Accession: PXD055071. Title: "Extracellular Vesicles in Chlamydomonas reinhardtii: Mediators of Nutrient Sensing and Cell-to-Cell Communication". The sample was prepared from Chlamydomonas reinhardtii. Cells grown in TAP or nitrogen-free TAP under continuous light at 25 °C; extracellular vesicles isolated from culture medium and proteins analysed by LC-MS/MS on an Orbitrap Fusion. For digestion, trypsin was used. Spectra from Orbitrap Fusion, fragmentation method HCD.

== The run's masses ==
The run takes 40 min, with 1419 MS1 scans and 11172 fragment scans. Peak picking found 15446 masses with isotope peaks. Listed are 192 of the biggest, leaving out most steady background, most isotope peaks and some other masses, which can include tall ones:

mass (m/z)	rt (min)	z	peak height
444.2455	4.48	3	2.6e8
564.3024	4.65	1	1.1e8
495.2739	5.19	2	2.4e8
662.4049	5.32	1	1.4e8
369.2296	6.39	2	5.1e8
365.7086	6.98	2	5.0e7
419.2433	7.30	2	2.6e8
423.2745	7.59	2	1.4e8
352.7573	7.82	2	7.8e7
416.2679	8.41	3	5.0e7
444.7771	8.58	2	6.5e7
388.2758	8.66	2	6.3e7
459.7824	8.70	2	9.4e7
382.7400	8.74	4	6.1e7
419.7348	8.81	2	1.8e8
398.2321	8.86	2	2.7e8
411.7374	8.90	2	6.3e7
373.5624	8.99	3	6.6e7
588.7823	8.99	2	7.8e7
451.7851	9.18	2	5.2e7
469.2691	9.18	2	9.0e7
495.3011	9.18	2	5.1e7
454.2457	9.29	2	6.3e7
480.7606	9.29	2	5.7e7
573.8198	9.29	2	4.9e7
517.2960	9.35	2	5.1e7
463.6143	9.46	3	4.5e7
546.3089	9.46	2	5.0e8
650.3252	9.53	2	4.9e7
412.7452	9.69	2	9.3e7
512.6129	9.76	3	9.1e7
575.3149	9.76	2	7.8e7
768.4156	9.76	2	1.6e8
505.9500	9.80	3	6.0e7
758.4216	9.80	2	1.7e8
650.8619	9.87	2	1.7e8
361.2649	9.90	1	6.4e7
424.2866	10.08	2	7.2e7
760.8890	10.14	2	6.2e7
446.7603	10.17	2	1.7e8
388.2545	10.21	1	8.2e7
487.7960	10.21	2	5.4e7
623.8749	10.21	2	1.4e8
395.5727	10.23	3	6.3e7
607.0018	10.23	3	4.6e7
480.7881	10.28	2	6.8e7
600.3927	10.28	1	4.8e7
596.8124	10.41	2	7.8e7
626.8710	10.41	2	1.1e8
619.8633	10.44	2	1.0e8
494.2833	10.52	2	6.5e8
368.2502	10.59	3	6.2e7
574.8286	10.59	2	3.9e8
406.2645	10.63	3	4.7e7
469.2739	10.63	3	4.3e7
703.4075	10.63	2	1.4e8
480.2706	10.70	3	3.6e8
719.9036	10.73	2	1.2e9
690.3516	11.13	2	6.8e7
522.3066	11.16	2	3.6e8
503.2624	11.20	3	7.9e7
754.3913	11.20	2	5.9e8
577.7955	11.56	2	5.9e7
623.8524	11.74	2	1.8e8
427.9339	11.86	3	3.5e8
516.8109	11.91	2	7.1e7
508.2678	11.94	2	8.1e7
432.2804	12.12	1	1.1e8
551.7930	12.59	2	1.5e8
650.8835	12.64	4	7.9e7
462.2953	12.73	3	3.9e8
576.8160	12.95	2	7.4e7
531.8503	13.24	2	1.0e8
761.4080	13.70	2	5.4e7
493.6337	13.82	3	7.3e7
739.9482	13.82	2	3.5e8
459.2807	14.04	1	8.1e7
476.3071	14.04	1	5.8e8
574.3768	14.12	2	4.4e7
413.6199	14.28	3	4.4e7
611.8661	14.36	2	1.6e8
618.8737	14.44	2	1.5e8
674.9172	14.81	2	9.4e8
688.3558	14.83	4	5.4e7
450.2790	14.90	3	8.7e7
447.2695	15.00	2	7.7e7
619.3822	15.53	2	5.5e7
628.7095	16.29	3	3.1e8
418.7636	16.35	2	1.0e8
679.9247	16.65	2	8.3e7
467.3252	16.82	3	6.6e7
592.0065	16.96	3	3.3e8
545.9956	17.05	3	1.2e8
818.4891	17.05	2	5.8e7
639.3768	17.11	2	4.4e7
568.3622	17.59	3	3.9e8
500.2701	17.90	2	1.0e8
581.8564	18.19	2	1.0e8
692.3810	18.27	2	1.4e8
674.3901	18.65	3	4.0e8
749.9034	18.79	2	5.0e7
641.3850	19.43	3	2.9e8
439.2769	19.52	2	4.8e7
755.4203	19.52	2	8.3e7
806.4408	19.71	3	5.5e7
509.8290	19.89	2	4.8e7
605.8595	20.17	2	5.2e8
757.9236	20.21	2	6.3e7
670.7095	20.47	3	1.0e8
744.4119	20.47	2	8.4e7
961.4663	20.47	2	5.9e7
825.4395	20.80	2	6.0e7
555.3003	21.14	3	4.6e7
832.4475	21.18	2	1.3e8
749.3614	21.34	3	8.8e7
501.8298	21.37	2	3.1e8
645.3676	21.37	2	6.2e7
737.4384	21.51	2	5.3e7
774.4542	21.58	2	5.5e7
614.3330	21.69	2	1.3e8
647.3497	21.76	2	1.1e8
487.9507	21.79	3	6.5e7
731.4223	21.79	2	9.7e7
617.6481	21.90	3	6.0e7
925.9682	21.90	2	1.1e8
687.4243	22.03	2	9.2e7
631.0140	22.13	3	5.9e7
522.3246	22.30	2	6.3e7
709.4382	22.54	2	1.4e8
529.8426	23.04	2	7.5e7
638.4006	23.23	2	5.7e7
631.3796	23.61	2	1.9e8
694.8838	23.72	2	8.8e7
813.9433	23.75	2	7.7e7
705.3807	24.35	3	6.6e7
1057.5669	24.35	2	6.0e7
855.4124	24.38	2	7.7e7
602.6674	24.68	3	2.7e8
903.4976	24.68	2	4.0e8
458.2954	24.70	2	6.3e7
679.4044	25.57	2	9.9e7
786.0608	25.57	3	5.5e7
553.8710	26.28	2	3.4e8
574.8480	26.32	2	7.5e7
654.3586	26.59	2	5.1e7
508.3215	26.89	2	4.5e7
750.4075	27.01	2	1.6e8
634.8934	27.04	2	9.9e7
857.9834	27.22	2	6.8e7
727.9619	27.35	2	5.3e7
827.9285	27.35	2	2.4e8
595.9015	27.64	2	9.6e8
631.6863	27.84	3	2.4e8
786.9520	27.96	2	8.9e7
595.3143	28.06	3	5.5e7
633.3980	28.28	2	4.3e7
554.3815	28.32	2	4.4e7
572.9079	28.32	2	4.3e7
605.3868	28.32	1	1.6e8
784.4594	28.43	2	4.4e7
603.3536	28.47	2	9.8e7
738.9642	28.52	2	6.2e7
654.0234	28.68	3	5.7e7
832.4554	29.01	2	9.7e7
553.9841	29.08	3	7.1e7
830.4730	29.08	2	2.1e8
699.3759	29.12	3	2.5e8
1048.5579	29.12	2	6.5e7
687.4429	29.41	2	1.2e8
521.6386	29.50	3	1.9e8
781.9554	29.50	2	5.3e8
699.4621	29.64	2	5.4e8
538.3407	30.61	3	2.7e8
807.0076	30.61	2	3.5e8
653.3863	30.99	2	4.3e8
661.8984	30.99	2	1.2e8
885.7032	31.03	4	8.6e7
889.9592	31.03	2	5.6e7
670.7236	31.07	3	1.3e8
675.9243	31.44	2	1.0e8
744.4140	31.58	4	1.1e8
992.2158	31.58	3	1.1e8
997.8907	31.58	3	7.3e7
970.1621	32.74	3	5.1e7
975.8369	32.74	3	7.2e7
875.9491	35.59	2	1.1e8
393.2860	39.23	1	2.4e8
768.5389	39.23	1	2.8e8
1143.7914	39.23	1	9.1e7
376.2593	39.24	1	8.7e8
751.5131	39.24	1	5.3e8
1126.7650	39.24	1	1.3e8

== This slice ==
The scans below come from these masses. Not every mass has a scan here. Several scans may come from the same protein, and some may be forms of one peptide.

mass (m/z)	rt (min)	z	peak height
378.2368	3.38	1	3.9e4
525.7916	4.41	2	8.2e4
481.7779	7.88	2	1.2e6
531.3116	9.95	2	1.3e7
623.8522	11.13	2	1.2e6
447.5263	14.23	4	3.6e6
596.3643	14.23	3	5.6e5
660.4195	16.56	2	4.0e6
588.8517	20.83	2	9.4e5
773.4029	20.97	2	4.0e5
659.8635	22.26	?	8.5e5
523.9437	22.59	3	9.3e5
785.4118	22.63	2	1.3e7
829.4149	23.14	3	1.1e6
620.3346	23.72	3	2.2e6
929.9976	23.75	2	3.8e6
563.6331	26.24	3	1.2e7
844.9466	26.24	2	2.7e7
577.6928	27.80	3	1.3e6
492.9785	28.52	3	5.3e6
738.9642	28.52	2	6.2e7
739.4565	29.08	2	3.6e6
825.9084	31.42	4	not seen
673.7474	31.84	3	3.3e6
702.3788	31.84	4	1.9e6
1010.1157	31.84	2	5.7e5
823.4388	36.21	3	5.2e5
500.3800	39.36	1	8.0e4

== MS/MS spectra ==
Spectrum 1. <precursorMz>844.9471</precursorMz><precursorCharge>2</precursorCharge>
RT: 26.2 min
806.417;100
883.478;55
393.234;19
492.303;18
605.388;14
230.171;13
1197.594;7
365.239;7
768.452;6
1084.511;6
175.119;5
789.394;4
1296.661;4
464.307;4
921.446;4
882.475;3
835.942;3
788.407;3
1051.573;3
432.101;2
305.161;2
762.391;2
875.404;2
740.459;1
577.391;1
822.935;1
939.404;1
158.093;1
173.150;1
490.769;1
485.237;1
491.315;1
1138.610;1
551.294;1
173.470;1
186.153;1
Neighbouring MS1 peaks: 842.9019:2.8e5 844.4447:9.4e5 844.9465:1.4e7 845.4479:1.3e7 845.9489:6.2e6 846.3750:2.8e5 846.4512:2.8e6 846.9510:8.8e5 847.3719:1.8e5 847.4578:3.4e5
What each peak is:
175.119 y1
551.294 y4
806.417 y7
921.446 y8
1084.511 y9
1197.594 y10
1296.661 y11
393.234 b1
492.303 b2
605.388 b3
768.452 b4
883.478 b5
1051.573 b7
1138.610 b8
158.093 y1-NH3
305.161 y2-NH3
788.407 y7-H2O
789.394 y7-NH3
365.239 a1
464.307 a2
577.391 a3
740.459 a4
835.942 p-H2O++
485.237 internal PASTQ
230.171 cleaved tag
Peptide: [+229.1629]-YVLYDPASTQFR, probability 99%

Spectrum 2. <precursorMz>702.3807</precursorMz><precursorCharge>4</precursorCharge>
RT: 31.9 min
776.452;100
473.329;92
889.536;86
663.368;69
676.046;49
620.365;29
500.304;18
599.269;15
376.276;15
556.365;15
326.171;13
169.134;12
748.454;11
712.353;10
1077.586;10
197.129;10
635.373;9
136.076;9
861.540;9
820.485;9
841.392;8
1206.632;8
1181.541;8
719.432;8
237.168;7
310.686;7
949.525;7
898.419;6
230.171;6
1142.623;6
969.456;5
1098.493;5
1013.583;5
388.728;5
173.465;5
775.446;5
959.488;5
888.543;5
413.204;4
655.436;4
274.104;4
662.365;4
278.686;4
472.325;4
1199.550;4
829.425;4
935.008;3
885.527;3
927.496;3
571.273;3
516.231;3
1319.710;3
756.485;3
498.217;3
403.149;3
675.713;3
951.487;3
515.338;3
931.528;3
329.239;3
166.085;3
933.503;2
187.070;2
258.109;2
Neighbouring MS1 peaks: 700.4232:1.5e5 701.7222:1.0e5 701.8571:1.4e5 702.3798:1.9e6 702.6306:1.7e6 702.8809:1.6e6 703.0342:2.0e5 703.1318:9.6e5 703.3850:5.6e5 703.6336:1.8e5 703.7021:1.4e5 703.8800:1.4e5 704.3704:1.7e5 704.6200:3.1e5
What each peak is:
376.276 y1
473.329 y2
237.168 y2++
620.365 y3
310.686 y3++
719.432 y4
820.485 y5
949.525 y6
1077.586 y8
1206.632 y9
1319.710 y10
959.488 y16++
329.239 b1
500.304 b3
663.368 b4
776.452 b5
889.536 b6
556.365 y3-CH4SO
278.686 y3-CH4SO++
655.436 y4-CH4SO
756.485 y5-CH4SO
885.527 y6-CH4SO
1013.583 y8-CH4SO
1142.623 y9-CH4SO
927.496 y16-CH4SO++
635.373 a4
748.454 a5
861.540 a6
169.134 internal PV-CO
187.070 internal GE
197.129 internal PV
258.109 internal EGA
274.104 internal ESG
326.171 internal PVE
403.149 internal ESGE
413.204 internal PVES
599.269 internal PVESGE
136.076 imm Y
230.171 cleaved tag
Peptide: [+229.1629]-VGNYLIPVESGEIEGAETVM[+15.9949]PK[+229.1629], probability 99%

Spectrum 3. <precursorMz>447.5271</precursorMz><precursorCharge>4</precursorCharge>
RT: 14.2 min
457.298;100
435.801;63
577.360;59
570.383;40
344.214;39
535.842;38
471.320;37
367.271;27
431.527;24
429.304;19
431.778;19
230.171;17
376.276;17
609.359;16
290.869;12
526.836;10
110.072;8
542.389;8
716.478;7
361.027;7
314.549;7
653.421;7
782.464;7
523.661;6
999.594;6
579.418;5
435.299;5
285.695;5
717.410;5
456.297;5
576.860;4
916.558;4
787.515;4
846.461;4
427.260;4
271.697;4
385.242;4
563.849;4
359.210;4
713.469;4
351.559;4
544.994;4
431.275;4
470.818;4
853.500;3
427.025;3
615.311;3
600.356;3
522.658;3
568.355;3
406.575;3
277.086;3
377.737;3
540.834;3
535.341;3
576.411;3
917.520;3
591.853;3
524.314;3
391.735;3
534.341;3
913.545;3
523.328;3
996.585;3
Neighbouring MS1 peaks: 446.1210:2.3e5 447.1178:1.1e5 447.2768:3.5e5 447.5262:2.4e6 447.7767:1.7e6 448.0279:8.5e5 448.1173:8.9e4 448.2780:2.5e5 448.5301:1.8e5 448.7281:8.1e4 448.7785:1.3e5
What each peak is:
376.276 y1
367.271 y2++
435.801 y3++
290.869 y3+++
471.320 y4++
314.549 y4+++
535.842 y5++
609.359 y6++
406.575 y6+++
344.214 b1
457.298 b2
570.383 b3
846.461 b5
526.836 y5-H2O++
577.360 y6-CH4SO++
600.356 y6-H2O++
653.421 b4-CH4SO
782.464 b5-CH4SO
853.500 b6-CH4SO
429.304 a2
542.389 a3
431.527 p-CH4SO++++
277.086 internal M[+15.9949]E
110.072 imm H
230.171 cleaved tag
431.778 p-CH4SO++++ M+1
Peptide: [+229.1629]-NLIM[+15.9949]EAHK[+229.1629]K[+229.1629], probability 99%

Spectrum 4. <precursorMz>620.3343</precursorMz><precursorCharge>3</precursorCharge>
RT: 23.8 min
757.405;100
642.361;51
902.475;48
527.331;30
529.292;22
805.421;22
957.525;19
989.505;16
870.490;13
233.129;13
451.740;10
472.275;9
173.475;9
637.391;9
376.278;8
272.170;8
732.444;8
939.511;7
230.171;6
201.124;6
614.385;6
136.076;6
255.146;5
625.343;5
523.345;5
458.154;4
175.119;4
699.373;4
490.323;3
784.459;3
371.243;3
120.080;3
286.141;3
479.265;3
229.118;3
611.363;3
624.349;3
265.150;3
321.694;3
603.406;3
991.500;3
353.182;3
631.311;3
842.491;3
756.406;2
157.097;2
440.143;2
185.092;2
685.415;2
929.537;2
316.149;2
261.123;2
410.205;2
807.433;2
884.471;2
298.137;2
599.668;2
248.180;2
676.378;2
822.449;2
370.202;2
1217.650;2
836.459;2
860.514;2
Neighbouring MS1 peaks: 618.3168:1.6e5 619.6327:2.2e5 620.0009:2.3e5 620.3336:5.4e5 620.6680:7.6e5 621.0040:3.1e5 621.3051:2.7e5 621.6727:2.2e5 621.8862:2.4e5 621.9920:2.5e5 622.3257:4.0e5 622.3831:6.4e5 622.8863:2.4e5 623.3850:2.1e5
What each peak is:
175.119 y1
272.170 y2
371.243 y3
527.331 y5
642.361 y6
805.421 y7
902.475 y8
451.740 y8++
989.505 y9
472.275 b3
529.292 b4
757.405 b6
870.490 b7
957.525 b8
1217.650 b10
255.146 y2-NH3
625.343 b5-NH3
939.511 b8-H2O
842.491 a7
157.097 internal GV
185.092 internal SP
201.124 internal IS
229.118 internal LD
233.129 internal PY-CO
261.123 internal PY
286.141 internal GLD
316.149 internal DIS
631.311 internal PYN[+0.9840]GVV
136.076 imm Y
230.171 cleaved tag
Peptide: [+229.1629]-GGQGLDISPYN[+0.9840]GVVPR, probability 99%

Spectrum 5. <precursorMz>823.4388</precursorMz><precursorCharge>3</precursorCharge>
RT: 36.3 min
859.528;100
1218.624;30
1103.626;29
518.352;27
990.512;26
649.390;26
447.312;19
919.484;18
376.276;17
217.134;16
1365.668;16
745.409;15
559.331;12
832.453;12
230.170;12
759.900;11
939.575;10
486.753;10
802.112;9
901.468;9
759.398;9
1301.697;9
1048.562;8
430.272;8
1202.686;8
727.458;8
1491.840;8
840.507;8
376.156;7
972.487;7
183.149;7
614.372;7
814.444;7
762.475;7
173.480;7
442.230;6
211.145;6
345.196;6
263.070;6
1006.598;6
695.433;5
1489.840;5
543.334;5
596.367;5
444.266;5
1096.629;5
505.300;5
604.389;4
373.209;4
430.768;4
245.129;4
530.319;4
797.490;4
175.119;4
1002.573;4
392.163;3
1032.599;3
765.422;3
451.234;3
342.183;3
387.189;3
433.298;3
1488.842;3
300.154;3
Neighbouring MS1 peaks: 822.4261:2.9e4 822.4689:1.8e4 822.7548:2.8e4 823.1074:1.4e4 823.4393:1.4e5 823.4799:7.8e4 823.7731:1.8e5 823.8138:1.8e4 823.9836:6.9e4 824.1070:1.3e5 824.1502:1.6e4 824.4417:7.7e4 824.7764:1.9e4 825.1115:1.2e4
What each peak is:
376.276 y1
447.312 y2
518.352 y3
649.390 y4
762.475 y5
859.528 y6
430.272 y6++
1006.598 y7
559.331 b3
745.409 b4
919.484 b6
990.512 b7
1218.624 b9
1365.668 b10
901.468 b6-H2O
802.112 p-CH4SO+++
183.149 internal PL-CO
211.145 internal PL
217.134 internal PF-CO
245.129 internal PF
263.070 internal DM[+15.9949]
300.154 internal ALD
342.183 internal PFP
376.156 internal LDM[+15.9949]
387.189 internal SALD
392.163 internal M[+15.9949]PF
230.170 cleaved tag
Peptide: [+229.1629]-VTEWSSALDM[+15.9949]PFPLMAAK[+229.1629], probability 99%

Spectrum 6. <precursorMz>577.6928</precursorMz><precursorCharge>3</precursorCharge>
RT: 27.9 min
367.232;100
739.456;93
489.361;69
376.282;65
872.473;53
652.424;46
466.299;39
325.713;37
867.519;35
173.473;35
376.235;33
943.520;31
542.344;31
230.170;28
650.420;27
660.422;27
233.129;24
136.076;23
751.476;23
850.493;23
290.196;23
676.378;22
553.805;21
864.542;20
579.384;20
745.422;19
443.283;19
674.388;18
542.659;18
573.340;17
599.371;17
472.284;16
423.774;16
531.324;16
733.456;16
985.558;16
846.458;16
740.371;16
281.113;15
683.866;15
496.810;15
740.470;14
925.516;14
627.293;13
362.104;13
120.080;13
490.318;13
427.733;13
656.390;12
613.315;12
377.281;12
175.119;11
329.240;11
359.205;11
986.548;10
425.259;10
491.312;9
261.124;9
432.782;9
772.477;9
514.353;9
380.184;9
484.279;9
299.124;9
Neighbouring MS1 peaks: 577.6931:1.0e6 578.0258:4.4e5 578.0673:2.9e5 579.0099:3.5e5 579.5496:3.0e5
What each peak is:
376.282 y1
489.361 y2
652.424 y3
739.456 y4
867.519 y5
329.240 b1
466.299 b2
579.384 b3
290.196 b3++
650.420 b4
325.713 b4++
751.476 b5
376.235 b5++
864.542 b6
432.782 b6++
496.810 b7++
850.493 y5-NH3
425.259 y5-H2O++
733.456 b5-H2O
367.232 b5-H2O++
423.774 b6-H2O++
531.324 b8-H2O++
136.076 imm Y
230.170 cleaved tag
Peptide: [+229.1629]-VHLATLQSYLK[+229.1629], probability 99%

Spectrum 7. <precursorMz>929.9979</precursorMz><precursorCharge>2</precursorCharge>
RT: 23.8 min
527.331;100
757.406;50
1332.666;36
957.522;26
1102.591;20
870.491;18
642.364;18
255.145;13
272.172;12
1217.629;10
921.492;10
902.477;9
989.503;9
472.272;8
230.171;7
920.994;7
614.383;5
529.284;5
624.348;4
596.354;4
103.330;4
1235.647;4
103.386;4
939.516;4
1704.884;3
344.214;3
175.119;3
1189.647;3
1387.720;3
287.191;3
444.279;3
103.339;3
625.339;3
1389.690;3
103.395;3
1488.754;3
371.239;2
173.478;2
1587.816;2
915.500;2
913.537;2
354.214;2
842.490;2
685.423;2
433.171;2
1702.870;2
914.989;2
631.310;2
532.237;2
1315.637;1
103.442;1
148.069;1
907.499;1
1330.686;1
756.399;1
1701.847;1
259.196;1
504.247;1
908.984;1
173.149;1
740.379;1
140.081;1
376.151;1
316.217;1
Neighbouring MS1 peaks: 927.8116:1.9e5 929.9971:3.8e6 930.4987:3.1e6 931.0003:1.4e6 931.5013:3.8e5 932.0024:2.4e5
The same neutral mass as scan 4, in a different charge state and at about the same time. Shared peaks include scan 4's b10, y1, y2, y3, y5, y6, y8 and y9.
What each peak is:
175.119 y1
272.172 y2
371.239 y3
527.331 y5
642.364 y6
902.477 y8
989.503 y9
1102.591 y10
1330.686 y12
1387.720 y13
287.191 b1
344.214 b2
472.272 b3
757.406 b6
870.491 b7
957.522 b8
1217.629 b10
1332.666 b11
1389.690 b12
1488.754 b13
1587.816 b14
255.145 y2-NH3
354.214 y3-NH3
740.379 b6-NH3
939.516 b8-H2O
1315.637 b11-NH3
259.196 a1
316.217 a2
444.279 a3
842.490 a7
1189.647 a10
920.994 p-H2O++
921.492 p-NH3++
376.151 internal PYN[+0.9840]
433.171 internal PYN[+0.9840]G
532.237 internal PYN[+0.9840]GV
631.310 internal PYN[+0.9840]GVV
230.171 cleaved tag
Peptide: [+229.1629]-GGQGLDISPYN[+0.9840]GVVPR, probability 99%

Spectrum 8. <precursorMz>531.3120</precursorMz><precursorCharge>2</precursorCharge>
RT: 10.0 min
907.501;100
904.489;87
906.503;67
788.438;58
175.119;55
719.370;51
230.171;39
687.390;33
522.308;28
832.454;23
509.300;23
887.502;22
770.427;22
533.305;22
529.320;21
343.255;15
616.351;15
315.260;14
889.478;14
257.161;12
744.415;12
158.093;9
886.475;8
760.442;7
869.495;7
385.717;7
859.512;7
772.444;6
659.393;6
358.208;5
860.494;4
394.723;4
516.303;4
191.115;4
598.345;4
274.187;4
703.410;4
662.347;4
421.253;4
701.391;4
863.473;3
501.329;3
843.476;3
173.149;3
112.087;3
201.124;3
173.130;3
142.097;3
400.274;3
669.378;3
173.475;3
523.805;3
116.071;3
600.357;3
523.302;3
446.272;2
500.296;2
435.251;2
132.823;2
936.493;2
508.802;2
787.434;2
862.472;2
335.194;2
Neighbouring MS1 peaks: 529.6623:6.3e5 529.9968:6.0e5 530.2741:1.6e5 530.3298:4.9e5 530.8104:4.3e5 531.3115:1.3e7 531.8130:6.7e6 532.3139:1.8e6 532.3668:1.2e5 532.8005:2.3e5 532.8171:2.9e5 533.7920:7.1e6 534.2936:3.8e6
What each peak is:
175.119 y1
274.187 y2
446.272 y4
533.305 y5
662.347 y6
719.370 y7
343.255 b1
400.274 b2
529.320 b3
616.351 b4
687.390 b5
788.438 b6
887.502 b7
158.093 y1-NH3
257.161 y2-NH3
358.208 y3-NH3
598.345 b4-H2O
669.378 b5-H2O
770.427 b6-H2O
869.495 b7-H2O
315.260 a1
501.329 a3
659.393 a5
760.442 a6
859.512 a7
522.308 p-H2O++
173.130 internal TV-CO
201.124 internal TV
112.087 imm R-NH3
230.171 cleaved tag
Peptide: [+229.1629]-IGESATVR, probability 99%

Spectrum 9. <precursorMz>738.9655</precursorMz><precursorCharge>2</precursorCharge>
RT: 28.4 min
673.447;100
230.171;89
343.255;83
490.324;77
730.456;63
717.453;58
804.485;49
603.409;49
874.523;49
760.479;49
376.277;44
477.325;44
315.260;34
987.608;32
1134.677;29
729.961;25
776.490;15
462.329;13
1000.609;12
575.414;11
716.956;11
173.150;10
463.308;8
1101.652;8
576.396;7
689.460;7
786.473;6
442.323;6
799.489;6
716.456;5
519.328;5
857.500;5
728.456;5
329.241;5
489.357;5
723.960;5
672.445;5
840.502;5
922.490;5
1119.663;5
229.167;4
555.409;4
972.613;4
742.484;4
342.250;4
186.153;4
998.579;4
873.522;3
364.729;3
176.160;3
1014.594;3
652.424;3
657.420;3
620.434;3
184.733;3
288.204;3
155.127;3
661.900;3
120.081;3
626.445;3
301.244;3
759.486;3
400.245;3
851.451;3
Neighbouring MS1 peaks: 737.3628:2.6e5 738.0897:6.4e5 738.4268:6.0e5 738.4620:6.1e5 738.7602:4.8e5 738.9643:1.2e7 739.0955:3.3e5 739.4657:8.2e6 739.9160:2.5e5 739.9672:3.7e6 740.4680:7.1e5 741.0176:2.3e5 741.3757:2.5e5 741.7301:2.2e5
What each peak is:
376.277 y1
477.325 y2
576.396 y3
673.447 y4
760.479 y5
874.523 y6
987.608 y7
1134.677 y8
343.255 b1
490.324 b2
603.409 b3
717.453 b4
804.485 b5
1000.609 b7
1101.652 b8
857.500 y6-NH3
786.473 b5-H2O
315.260 a1
462.329 a2
575.414 a3
689.460 a4
776.490 a5
972.613 a7
729.961 p-H2O++
730.456 p-NH3++
120.081 imm F
230.171 cleaved tag
Peptide: [+229.1629]-LFLNSPVTK[+229.1629], probability 99%

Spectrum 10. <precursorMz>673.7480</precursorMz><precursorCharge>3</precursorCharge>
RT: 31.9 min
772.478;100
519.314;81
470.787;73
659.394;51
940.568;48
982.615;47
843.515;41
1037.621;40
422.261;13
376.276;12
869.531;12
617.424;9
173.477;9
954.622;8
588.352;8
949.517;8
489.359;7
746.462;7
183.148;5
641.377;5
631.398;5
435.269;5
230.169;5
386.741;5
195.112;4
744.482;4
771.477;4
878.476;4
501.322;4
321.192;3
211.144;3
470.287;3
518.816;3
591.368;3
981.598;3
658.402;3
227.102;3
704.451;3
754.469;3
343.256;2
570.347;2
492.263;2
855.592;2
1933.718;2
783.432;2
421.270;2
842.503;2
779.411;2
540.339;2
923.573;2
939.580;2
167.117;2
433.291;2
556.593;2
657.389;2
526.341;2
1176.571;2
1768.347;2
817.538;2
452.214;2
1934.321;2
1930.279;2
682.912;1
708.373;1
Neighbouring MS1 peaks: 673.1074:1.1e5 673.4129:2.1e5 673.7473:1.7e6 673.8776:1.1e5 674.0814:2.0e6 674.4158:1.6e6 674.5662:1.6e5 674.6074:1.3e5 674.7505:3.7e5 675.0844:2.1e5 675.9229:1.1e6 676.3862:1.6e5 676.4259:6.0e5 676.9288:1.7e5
What each peak is:
376.276 y1
489.359 y2
617.424 y3
746.462 y4
843.515 y5
422.261 y5++
940.568 y6
470.787 y6++
1037.621 y7
519.314 y7++
343.256 b1
501.322 b3
588.352 b4
659.394 b5
772.478 b6
869.531 b7
982.615 b8
570.347 b4-H2O
641.377 b5-H2O
754.469 b6-H2O
631.398 a5
744.482 a6
954.622 a8
167.117 internal PP-CO
183.148 internal LP-CO
195.112 internal PP
211.144 internal LP
227.102 internal PE
452.214 internal PPEQ
230.169 cleaved tag
Peptide: [+229.1629]-LSASALPLPPPEQLK[+229.1629], probability 99%

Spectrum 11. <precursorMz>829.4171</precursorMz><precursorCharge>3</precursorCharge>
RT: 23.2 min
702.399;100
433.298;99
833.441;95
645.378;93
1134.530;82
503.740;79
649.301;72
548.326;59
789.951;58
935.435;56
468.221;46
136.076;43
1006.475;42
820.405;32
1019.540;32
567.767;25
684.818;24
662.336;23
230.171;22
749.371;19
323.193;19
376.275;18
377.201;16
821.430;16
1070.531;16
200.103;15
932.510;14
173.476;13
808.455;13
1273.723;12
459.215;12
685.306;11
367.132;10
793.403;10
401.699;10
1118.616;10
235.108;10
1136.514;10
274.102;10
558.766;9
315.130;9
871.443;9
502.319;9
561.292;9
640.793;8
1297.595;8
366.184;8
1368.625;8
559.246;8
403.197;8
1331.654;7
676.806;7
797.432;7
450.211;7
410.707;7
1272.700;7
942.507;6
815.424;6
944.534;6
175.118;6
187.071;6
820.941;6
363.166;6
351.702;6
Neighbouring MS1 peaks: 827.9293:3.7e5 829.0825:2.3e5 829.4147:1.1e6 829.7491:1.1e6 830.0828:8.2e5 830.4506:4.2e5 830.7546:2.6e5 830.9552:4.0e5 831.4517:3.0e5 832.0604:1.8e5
What each peak is:
376.275 y1
433.298 y2
548.326 y3
645.378 y4
323.193 y4++
702.399 y5
351.702 y5++
833.441 y6
932.510 y7
1019.540 y8
1118.616 y9
377.201 b1
561.292 b3
662.336 b4
749.371 b5
820.405 b6
935.435 b7
1006.475 b8
1134.530 b9
1297.595 b10
1368.625 b11
871.443 b7-CH4SO
1070.531 b9-CH4SO
187.071 internal AD
200.103 internal AQ
235.108 internal YA
274.102 internal SAD
315.130 internal DAQ
363.166 internal AQY
136.076 imm Y
230.171 cleaved tag
Peptide: [+229.1629]-M[+15.9949]PSTSADAQYAVSVMGPN[+0.9840]GK[+229.1629], probability 99%

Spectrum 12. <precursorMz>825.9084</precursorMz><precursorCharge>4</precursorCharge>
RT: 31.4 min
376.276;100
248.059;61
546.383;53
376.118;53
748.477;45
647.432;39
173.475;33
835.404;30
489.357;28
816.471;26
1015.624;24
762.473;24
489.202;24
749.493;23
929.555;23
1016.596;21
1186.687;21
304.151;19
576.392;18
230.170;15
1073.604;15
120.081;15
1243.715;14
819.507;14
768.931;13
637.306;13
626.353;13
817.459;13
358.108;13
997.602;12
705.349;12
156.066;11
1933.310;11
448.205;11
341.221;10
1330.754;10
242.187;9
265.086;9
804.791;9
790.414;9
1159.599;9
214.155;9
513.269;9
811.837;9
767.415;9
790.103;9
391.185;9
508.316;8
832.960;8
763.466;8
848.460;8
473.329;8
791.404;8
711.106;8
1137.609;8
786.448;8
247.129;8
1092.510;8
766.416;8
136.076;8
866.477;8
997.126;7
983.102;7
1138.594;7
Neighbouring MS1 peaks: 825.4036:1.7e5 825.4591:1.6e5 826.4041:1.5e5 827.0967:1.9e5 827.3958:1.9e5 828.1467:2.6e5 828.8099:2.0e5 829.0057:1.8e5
What each peak is:
376.276 y1
489.357 y2
576.392 y3
762.473 y4
1015.624 y7
508.316 y7++
766.416 y12++
637.306 b3
835.404 b5
997.602 y7-H2O
120.081 imm F
136.076 imm Y
230.170 cleaved tag
Peptide: [+229.1629]-EDYPTPC[+57.0215]FASADQGDQTATPGVWSLK[+229.1629] with an M+1 precursor, probability 90%

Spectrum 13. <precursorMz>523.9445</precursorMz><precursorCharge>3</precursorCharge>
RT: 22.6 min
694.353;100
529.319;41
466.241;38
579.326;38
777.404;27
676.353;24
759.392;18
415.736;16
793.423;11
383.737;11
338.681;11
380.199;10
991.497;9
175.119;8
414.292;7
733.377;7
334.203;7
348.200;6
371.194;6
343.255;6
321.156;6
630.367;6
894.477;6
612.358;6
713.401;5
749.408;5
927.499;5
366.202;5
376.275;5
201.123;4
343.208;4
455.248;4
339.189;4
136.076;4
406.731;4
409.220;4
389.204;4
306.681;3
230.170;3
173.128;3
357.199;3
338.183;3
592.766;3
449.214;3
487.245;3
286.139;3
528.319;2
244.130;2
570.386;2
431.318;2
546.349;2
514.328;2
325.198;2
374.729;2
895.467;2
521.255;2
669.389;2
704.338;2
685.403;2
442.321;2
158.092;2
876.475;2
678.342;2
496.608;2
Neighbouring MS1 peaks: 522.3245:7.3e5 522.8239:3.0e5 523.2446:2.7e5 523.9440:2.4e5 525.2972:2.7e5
What each peak is:
175.119 y1
338.183 y2
409.220 y3
466.241 y4
579.326 y5
694.353 y6
793.423 y7
894.477 y8
521.255 y9++
343.255 b1
414.292 b2
529.319 b3
676.353 b4
777.404 b5
876.475 b6
991.497 b7
158.092 y1-NH3
321.156 y2-NH3
449.214 y4-NH3
612.358 b4-CH4SO
713.401 b5-CH4SO
759.392 b5-H2O
927.499 b7-CH4SO
749.408 a5
173.128 internal TV-CO
201.123 internal TV
286.139 internal DLG
136.076 imm Y
230.170 cleaved tag
Peptide: [+229.1629]-LADM[+15.9949]TVDLGAYR, probability 99%

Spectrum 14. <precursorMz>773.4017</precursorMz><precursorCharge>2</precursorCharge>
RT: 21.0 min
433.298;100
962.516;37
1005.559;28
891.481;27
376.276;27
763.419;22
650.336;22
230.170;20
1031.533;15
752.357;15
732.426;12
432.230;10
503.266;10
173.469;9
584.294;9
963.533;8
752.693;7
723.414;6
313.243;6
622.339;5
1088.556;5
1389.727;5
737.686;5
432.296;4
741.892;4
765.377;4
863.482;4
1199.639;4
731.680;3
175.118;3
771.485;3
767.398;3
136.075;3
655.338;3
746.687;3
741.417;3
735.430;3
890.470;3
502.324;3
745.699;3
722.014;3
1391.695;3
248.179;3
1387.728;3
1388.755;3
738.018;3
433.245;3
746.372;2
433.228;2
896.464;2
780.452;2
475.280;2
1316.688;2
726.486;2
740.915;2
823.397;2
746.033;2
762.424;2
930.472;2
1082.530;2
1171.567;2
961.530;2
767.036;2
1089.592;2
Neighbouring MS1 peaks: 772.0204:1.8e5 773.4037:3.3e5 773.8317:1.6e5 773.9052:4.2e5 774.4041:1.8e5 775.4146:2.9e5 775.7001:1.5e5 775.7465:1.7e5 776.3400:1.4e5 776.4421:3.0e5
What each peak is:
376.276 y1
433.298 y2
584.294 y3
896.464 y6
432.230 b2
503.266 b3
650.336 b4
763.419 b5
891.481 b6
962.516 b7
622.339 a4
863.482 a6
230.170 cleaved tag
Peptide: [+229.1629]-SDAFLQAC[+47.9847]GK[+229.1629], probability 90%

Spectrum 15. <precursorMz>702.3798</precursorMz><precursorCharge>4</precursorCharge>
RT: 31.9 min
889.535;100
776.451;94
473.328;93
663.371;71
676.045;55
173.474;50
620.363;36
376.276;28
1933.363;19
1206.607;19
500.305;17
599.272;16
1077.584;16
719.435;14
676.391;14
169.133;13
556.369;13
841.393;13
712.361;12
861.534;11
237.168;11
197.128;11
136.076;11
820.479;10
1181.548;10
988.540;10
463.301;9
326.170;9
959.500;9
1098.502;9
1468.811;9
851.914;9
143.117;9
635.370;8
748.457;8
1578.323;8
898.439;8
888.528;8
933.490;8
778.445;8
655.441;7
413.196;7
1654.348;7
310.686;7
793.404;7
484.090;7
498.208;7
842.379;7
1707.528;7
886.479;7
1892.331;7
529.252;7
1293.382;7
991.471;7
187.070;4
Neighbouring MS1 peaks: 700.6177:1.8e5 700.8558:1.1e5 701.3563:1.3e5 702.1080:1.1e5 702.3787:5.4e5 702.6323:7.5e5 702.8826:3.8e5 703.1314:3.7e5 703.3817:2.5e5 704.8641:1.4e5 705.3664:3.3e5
The same precursor as scan 2 and at about the same time. The peaks in common include that scan's y2, y2++, y3, y3++, y4, y5, y8 and y16++.
What each peak is:
376.276 y1
473.328 y2
237.168 y2++
620.363 y3
310.686 y3++
719.435 y4
820.479 y5
1077.584 y8
959.500 y16++
500.305 b3
663.371 b4
776.451 b5
889.535 b6
556.369 y3-CH4SO
635.370 a4
748.457 a5
169.133 internal PV-CO
187.070 internal GE
197.128 internal PV
326.170 internal PVE
599.272 internal PVESGE
136.076 imm Y
Peptide: [+229.1629]-VGNYLIPVESGEIEGAETVM[+15.9949]PK[+229.1629], probability 99%

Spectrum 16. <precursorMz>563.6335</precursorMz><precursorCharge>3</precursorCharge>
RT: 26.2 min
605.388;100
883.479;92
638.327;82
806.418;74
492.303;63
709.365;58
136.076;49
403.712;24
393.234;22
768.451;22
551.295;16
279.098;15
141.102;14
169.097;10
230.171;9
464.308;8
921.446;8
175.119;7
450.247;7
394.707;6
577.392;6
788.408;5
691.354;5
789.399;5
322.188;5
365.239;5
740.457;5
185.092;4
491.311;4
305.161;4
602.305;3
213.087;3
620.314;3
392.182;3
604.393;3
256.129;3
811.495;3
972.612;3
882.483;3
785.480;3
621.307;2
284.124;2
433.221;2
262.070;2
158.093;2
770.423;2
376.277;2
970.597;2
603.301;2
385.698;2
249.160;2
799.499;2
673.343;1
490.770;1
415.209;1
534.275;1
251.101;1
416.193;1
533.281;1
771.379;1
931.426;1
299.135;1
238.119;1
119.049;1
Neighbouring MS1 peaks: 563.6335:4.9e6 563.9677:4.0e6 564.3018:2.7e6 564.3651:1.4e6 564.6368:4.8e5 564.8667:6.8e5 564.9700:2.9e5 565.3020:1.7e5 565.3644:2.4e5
The same neutral mass as scan 1, at another charge and at about the same time. The peaks in common include scan 1's b2, b3, b4, b5, y1, y4, y7 and y8.
What each peak is:
175.119 y1
322.188 y2
450.247 y3
551.295 y4
638.327 y5
709.365 y6
806.418 y7
403.712 y7++
921.446 y8
393.234 b1
492.303 b2
605.388 b3
768.451 b4
883.479 b5
158.093 y1-NH3
305.161 y2-NH3
433.221 y3-NH3
533.281 y4-H2O
620.314 y5-H2O
691.354 y6-H2O
788.408 y7-H2O
394.707 y7-H2O++
365.239 a1
464.308 a2
577.392 a3
740.457 a4
141.102 internal PA-CO
169.097 internal PA
185.092 internal DP-CO
213.087 internal DP
238.119 internal PAS-H2O
251.101 internal YD-CO
256.129 internal PAS
279.098 internal YD
284.124 internal DPA
392.182 internal LYD
136.076 imm Y
230.171 cleaved tag
Peptide: [+229.1629]-YVLYDPASTQFR, probability 99%

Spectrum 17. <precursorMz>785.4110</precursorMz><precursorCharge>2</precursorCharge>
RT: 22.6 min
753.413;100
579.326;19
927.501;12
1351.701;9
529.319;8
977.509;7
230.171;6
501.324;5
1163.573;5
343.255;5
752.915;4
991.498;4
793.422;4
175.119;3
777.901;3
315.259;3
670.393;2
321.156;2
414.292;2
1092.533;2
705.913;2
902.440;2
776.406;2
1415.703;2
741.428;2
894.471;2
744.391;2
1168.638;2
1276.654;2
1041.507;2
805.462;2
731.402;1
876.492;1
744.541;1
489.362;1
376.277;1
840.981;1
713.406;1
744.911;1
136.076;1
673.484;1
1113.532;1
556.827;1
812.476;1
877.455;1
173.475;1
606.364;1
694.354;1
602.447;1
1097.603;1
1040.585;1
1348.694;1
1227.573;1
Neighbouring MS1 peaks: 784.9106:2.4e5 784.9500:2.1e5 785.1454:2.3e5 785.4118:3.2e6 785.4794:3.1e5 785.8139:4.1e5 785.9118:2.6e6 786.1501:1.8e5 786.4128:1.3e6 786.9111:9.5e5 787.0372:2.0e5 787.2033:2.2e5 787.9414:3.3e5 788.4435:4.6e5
The same neutral mass as scan 13, in a different charge state and at about the same time. Recurring here: scan 13's b2, b3, b7, y1, y5, y6, y7 and y8.
What each peak is:
175.119 y1
579.326 y5
694.354 y6
793.422 y7
894.471 y8
1041.507 y9
1227.573 y11
343.255 b1
414.292 b2
529.319 b3
991.498 b7
321.156 y2-NH3
977.509 y9-CH4SO
1092.533 y10-CH4SO
1163.573 y11-CH4SO
713.406 b5-CH4SO
812.476 b6-CH4SO
927.501 b7-CH4SO
1040.585 b8-CH4SO
1097.603 b9-CH4SO
1168.638 b10-CH4SO
315.259 a1
501.324 a3
753.413 p-CH4SO++
776.406 p-H2O++
136.076 imm Y
230.171 cleaved tag
Peptide: [+229.1629]-LADM[+15.9949]TVDLGAYR, probability 99%

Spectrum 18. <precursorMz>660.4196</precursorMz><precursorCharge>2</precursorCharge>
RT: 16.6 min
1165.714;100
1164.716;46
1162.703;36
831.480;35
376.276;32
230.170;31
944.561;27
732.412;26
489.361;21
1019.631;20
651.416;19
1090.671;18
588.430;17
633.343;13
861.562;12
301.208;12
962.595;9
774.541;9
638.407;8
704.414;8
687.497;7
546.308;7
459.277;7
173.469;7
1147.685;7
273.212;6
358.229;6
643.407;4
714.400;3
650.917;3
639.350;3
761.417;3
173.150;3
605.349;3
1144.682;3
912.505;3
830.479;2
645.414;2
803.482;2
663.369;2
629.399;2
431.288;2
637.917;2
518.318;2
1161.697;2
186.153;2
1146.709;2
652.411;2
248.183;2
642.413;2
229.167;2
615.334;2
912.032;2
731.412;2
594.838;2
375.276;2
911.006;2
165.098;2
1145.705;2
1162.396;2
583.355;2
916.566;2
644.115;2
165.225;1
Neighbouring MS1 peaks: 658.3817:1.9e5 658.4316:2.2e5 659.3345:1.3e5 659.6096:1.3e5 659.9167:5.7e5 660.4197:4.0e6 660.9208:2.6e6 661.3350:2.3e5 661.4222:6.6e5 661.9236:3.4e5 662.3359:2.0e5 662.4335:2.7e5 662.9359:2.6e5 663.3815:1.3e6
What each peak is:
376.276 y1
489.361 y2
588.430 y3
687.497 y4
861.562 y6
431.288 y6++
1019.631 y8
301.208 b1
358.229 b2
459.277 b3
546.308 b4
633.343 b5
732.412 b6
831.480 b7
944.561 b8
615.334 b5-H2O
714.400 b6-H2O
273.212 a1
518.318 a4
605.349 a5
704.414 a6
803.482 a7
916.566 a8
651.416 p-H2O++
230.170 cleaved tag
Peptide: [+229.1629]-AGTSSVVIK[+229.1629], probability 99%

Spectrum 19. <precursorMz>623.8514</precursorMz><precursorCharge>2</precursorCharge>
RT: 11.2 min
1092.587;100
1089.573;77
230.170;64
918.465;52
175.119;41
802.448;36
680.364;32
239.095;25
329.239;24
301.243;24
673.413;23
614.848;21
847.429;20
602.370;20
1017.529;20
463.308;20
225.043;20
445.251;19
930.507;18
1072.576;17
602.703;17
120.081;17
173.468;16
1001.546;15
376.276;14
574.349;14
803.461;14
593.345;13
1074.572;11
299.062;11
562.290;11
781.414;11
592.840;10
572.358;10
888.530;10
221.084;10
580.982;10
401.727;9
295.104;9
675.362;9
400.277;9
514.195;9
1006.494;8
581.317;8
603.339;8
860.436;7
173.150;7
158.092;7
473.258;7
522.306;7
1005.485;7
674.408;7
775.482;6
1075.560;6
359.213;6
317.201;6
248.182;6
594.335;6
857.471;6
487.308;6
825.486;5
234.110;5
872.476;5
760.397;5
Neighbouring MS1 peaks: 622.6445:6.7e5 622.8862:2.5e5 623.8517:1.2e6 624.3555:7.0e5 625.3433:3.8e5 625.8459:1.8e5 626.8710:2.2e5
What each peak is:
175.119 y1
445.251 y4
760.397 y7
847.429 y8
918.465 y9
329.239 b1
400.277 b2
487.308 b3
574.349 b4
673.413 b5
802.448 b6
930.507 b7
1001.546 b8
1072.576 b9
158.092 y1-NH3
301.243 a1
614.848 p-H2O++
230.170 cleaved tag
Peptide: [+229.1629]-VASSVEQAAR, probability 99%

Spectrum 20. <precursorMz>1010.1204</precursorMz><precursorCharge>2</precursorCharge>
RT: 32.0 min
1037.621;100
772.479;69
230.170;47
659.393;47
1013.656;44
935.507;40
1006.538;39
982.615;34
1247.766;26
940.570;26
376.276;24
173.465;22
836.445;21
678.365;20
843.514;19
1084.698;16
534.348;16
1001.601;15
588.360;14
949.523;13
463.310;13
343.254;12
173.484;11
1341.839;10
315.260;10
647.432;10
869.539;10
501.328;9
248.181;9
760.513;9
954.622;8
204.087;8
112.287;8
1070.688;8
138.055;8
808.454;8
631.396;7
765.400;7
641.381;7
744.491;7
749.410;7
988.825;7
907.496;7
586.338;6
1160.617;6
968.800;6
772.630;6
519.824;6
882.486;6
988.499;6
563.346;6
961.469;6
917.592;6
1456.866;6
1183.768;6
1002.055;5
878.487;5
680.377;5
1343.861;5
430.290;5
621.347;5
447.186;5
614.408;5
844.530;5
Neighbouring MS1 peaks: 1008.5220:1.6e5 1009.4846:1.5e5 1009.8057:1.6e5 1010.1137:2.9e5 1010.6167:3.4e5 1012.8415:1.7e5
The same neutral mass as scan 10, at another charge and at about the same time. Recurring here: scan 10's b5, b6, b7, b8, y1, y5, y6 and y7.
What each peak is:
376.276 y1
843.514 y5
940.570 y6
1037.621 y7
1247.766 y9
343.254 b1
430.290 b2
501.328 b3
588.360 b4
659.393 b5
772.479 b6
869.539 b7
982.615 b8
641.381 b5-H2O
315.260 a1
631.396 a5
954.622 a8
1001.601 p-NH3++
230.170 cleaved tag
Peptide: [+229.1629]-LSASALPLPPPEQLK[+229.1629], probability 99%

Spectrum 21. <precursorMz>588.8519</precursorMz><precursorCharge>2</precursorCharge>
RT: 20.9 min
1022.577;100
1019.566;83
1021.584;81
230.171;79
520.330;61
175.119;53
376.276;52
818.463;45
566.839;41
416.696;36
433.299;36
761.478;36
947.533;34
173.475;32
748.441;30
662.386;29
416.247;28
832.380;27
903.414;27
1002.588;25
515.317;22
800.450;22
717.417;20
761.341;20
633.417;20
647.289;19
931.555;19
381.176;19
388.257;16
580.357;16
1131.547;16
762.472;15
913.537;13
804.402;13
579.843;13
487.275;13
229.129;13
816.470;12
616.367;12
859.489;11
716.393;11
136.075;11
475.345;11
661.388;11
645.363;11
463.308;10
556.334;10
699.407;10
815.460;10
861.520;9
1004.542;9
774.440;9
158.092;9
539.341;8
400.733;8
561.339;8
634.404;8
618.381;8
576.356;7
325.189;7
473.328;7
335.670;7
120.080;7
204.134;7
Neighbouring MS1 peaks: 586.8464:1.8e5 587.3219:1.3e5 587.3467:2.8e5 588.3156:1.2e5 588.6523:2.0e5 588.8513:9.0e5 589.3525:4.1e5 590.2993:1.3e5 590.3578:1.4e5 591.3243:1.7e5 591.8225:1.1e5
What each peak is:
175.119 y1
561.339 y5
662.386 y6
416.247 b1
515.317 b2
616.367 b3
717.417 b4
818.463 b5
931.555 b6
1002.588 b7
158.092 y1-NH3
229.129 y2-NH3
645.363 y6-NH3
699.407 b4-H2O
800.450 b5-H2O
913.537 b6-H2O
388.257 a1
579.843 p-H2O++
230.171 cleaved tag
Peptide: [+229.1629]-WVTTTIAR, probability 99%

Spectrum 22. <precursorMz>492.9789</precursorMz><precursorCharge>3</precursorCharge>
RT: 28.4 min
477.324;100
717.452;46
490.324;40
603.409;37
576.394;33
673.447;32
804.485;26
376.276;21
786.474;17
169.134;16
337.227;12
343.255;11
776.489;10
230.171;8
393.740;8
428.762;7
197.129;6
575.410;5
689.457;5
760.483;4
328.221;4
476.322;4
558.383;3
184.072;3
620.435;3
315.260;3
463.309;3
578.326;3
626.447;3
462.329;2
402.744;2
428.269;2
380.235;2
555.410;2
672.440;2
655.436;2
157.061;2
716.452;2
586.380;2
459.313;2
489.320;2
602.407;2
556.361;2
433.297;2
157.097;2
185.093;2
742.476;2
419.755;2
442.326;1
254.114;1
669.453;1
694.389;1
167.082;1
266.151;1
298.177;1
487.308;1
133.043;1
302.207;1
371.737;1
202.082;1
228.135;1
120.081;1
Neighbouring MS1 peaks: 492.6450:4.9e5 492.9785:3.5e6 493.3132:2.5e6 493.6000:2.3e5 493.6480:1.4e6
The same neutral mass as scan 9, in a different charge state and at about the same time. The peaks in common include scan 9's b3, b4, b5, y1, y2, y3, y4 and y5.
What each peak is:
376.276 y1
477.324 y2
576.394 y3
673.447 y4
337.227 y4++
760.483 y5
343.255 b1
490.324 b2
603.409 b3
717.452 b4
804.485 b5
459.313 y2-H2O
558.383 y3-H2O
655.436 y4-H2O
328.221 y4-H2O++
371.737 y5-H2O++
428.762 y6-H2O++
786.474 b5-H2O
315.260 a1
462.329 a2
575.410 a3
689.457 a4
776.489 a5
487.308 p-NH3+++
157.097 internal SP-CO
167.082 internal SP-H2O
169.134 internal PV-CO
184.072 internal NS-H2O
185.093 internal SP
197.129 internal PV
202.082 internal NS
228.135 internal LN
298.177 internal PVT
120.081 imm F
230.171 cleaved tag
Peptide: [+229.1629]-LFLNSPVTK[+229.1629], probability 99%

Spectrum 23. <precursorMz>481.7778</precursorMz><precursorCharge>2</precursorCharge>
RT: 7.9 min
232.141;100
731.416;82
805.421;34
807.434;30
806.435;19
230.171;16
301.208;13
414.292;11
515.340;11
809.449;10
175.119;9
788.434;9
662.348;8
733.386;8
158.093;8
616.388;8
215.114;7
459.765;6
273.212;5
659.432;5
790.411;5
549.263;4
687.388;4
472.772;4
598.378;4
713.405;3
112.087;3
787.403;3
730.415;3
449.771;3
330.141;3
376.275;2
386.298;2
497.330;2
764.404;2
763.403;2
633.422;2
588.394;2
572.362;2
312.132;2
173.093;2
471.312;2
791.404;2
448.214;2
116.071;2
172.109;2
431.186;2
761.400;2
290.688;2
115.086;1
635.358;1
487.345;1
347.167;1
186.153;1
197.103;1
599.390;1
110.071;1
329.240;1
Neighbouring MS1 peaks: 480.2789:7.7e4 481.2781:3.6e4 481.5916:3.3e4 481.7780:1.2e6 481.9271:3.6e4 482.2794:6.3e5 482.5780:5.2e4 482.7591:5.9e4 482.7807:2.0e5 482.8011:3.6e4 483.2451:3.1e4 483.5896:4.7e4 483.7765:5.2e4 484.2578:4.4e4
What each peak is:
175.119 y1
232.141 y2
347.167 y3
448.214 y4
549.263 y5
662.348 y6
301.208 b1
414.292 b2
515.340 b3
616.388 b4
731.416 b5
788.434 b6
158.093 y1-NH3
215.114 y2-NH3
330.141 y3-NH3
431.186 y4-NH3
497.330 b3-H2O
598.378 b4-H2O
713.405 b5-H2O
273.212 a1
386.298 a2
487.345 a3
588.394 a4
472.772 p-H2O++
112.087 imm R-NH3
230.171 cleaved tag
Peptide: [+229.1629]-ALTTDGR, probability 99%

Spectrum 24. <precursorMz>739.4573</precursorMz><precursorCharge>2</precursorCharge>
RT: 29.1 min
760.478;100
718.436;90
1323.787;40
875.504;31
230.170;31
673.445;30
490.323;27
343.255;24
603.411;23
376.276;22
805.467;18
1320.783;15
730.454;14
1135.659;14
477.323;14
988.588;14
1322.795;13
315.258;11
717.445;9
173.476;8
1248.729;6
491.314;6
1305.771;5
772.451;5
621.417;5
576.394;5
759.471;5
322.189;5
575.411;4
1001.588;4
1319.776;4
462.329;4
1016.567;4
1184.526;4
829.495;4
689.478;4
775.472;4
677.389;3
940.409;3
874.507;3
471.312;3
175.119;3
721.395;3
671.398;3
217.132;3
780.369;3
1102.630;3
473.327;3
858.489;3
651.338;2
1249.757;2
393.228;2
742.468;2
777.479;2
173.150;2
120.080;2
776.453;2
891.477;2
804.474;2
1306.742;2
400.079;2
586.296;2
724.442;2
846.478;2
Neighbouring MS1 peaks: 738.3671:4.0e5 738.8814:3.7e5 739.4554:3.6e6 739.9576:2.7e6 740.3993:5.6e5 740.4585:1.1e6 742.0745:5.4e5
Compared with scan 9, this peptide measures about 0.98 Da heavier. Shared peaks include scan 9's b1, b2, b3, y1, y2, y3, y4 and y5. Moved by the same mass: scan 9's b4 to 718.436, b5 to 805.467, b7 to 1001.588, b8 to 1102.630, y6 to 875.504.
What each peak is:
376.276 y1
477.323 y2
576.394 y3
673.445 y4
760.478 y5
875.504 y6
988.588 y7
1135.659 y8
343.255 b1
490.323 b2
603.411 b3
718.436 b4
805.467 b5
1001.588 b7
1102.630 b8
742.468 y5-H2O
315.258 a1
462.329 a2
575.411 a3
730.454 p-H2O++
120.080 imm F
230.170 cleaved tag
Peptide: [+229.1629]-LFLN[+0.9840]SPVTK[+229.1629], probability 99%

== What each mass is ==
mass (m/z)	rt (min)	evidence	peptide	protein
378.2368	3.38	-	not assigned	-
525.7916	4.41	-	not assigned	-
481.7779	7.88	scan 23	[+229.1629]-ALTTDGR	Alpha-2-macroglobulin domain-containing protein (A0A2K3CVV5)
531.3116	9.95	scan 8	[+229.1629]-IGESATVR	Alpha-2-macroglobulin domain-containing protein (A0A2K3CVV5)
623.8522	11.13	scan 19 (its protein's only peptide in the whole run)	[+229.1629]-VASSVEQAAR	Uncharacterized protein (A8J1B8) (rests on one peptide)
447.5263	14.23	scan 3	[+229.1629]-NLIM[+15.9949]EAHK[+229.1629]K[+229.1629]	LAO1
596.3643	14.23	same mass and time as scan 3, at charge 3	[+229.1629]-NLIM[+15.9949]EAHK[+229.1629]K[+229.1629]	LAO1
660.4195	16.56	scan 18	[+229.1629]-AGTSSVVIK[+229.1629]	Alpha-2-macroglobulin domain-containing protein (A0A2K3CVV5)
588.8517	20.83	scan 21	[+229.1629]-WVTTTIAR	Alpha-2-macroglobulin domain-containing protein (A0A2K3CVV5)
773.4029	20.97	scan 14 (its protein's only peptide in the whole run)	[+229.1629]-SDAFLQAC[+47.9847]GK[+229.1629]	PKD/REJ-like domain-containing protein (A0A2K3CYA4) (rests on one peptide)
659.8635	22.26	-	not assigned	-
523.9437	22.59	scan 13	[+229.1629]-LADM[+15.9949]TVDLGAYR	LAO1
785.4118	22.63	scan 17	[+229.1629]-LADM[+15.9949]TVDLGAYR	LAO1
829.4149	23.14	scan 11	[+229.1629]-M[+15.9949]PSTSADAQYAVSVMGPN[+0.9840]GK[+229.1629]	LAO1
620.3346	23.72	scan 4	[+229.1629]-GGQGLDISPYN[+0.9840]GVVPR	LAO1
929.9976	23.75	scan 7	[+229.1629]-GGQGLDISPYN[+0.9840]GVVPR	LAO1
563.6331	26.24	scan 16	[+229.1629]-YVLYDPASTQFR	LAO1
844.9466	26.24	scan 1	[+229.1629]-YVLYDPASTQFR	LAO1
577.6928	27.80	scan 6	[+229.1629]-VHLATLQSYLK[+229.1629]	Alpha-2-macroglobulin domain-containing protein (A0A2K3CVV5)
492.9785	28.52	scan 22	[+229.1629]-LFLNSPVTK[+229.1629]	LAO1
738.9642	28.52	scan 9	[+229.1629]-LFLNSPVTK[+229.1629]	LAO1
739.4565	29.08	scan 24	[+229.1629]-LFLN[+0.9840]SPVTK[+229.1629]	LAO1
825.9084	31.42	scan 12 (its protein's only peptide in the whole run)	[+229.1629]-EDYPTPC[+57.0215]FASADQGDQTATPGVWSLK[+229.1629] with an M+1 precursor	PKD/REJ-like domain-containing protein (A0A2K3CYA4) (rests on one peptide)
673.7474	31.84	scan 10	[+229.1629]-LSASALPLPPPEQLK[+229.1629]	Alpha-2-macroglobulin domain-containing protein (A0A2K3CVV5)
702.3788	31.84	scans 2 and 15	[+229.1629]-VGNYLIPVESGEIEGAETVM[+15.9949]PK[+229.1629]	LAO1
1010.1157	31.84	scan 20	[+229.1629]-LSASALPLPPPEQLK[+229.1629]	Alpha-2-macroglobulin domain-containing protein (A0A2K3CVV5)
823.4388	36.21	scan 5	[+229.1629]-VTEWSSALDM[+15.9949]PFPLMAAK[+229.1629]	LAO1
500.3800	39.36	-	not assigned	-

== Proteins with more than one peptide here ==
- Scans 1, 2, 3, 4, 5, 7, 9, 11, 13, 15, 16, 17, 22 and 24: 8 peptides of L-amino acid oxidase catalytic subunit M[alpha] (LAO1, O04923). These scans cover residues 29-50, 102-113, 134-145, 175-183, 187-206, 236-253, 332-347 and 374-382 of its 560 residues.
- Scans 6, 8, 10, 18, 20, 21 and 23: 6 peptides of Alpha-2-macroglobulin domain-containing protein (CHLRE_16g677205v5, A0A2K3CVV5). These scans cover residues 109-116, 209-219, 651-657, 1150-1157, 1216-1230 and 2230-2238 of its 2326 residues.
- Scans 12 and 14: 2 peptides of PKD/REJ-like domain-containing protein (CHLRE_14g625600v5, A0A2K3CYA4). These scans cover residues 473-482 and 1058-1083 of its 1876 residues.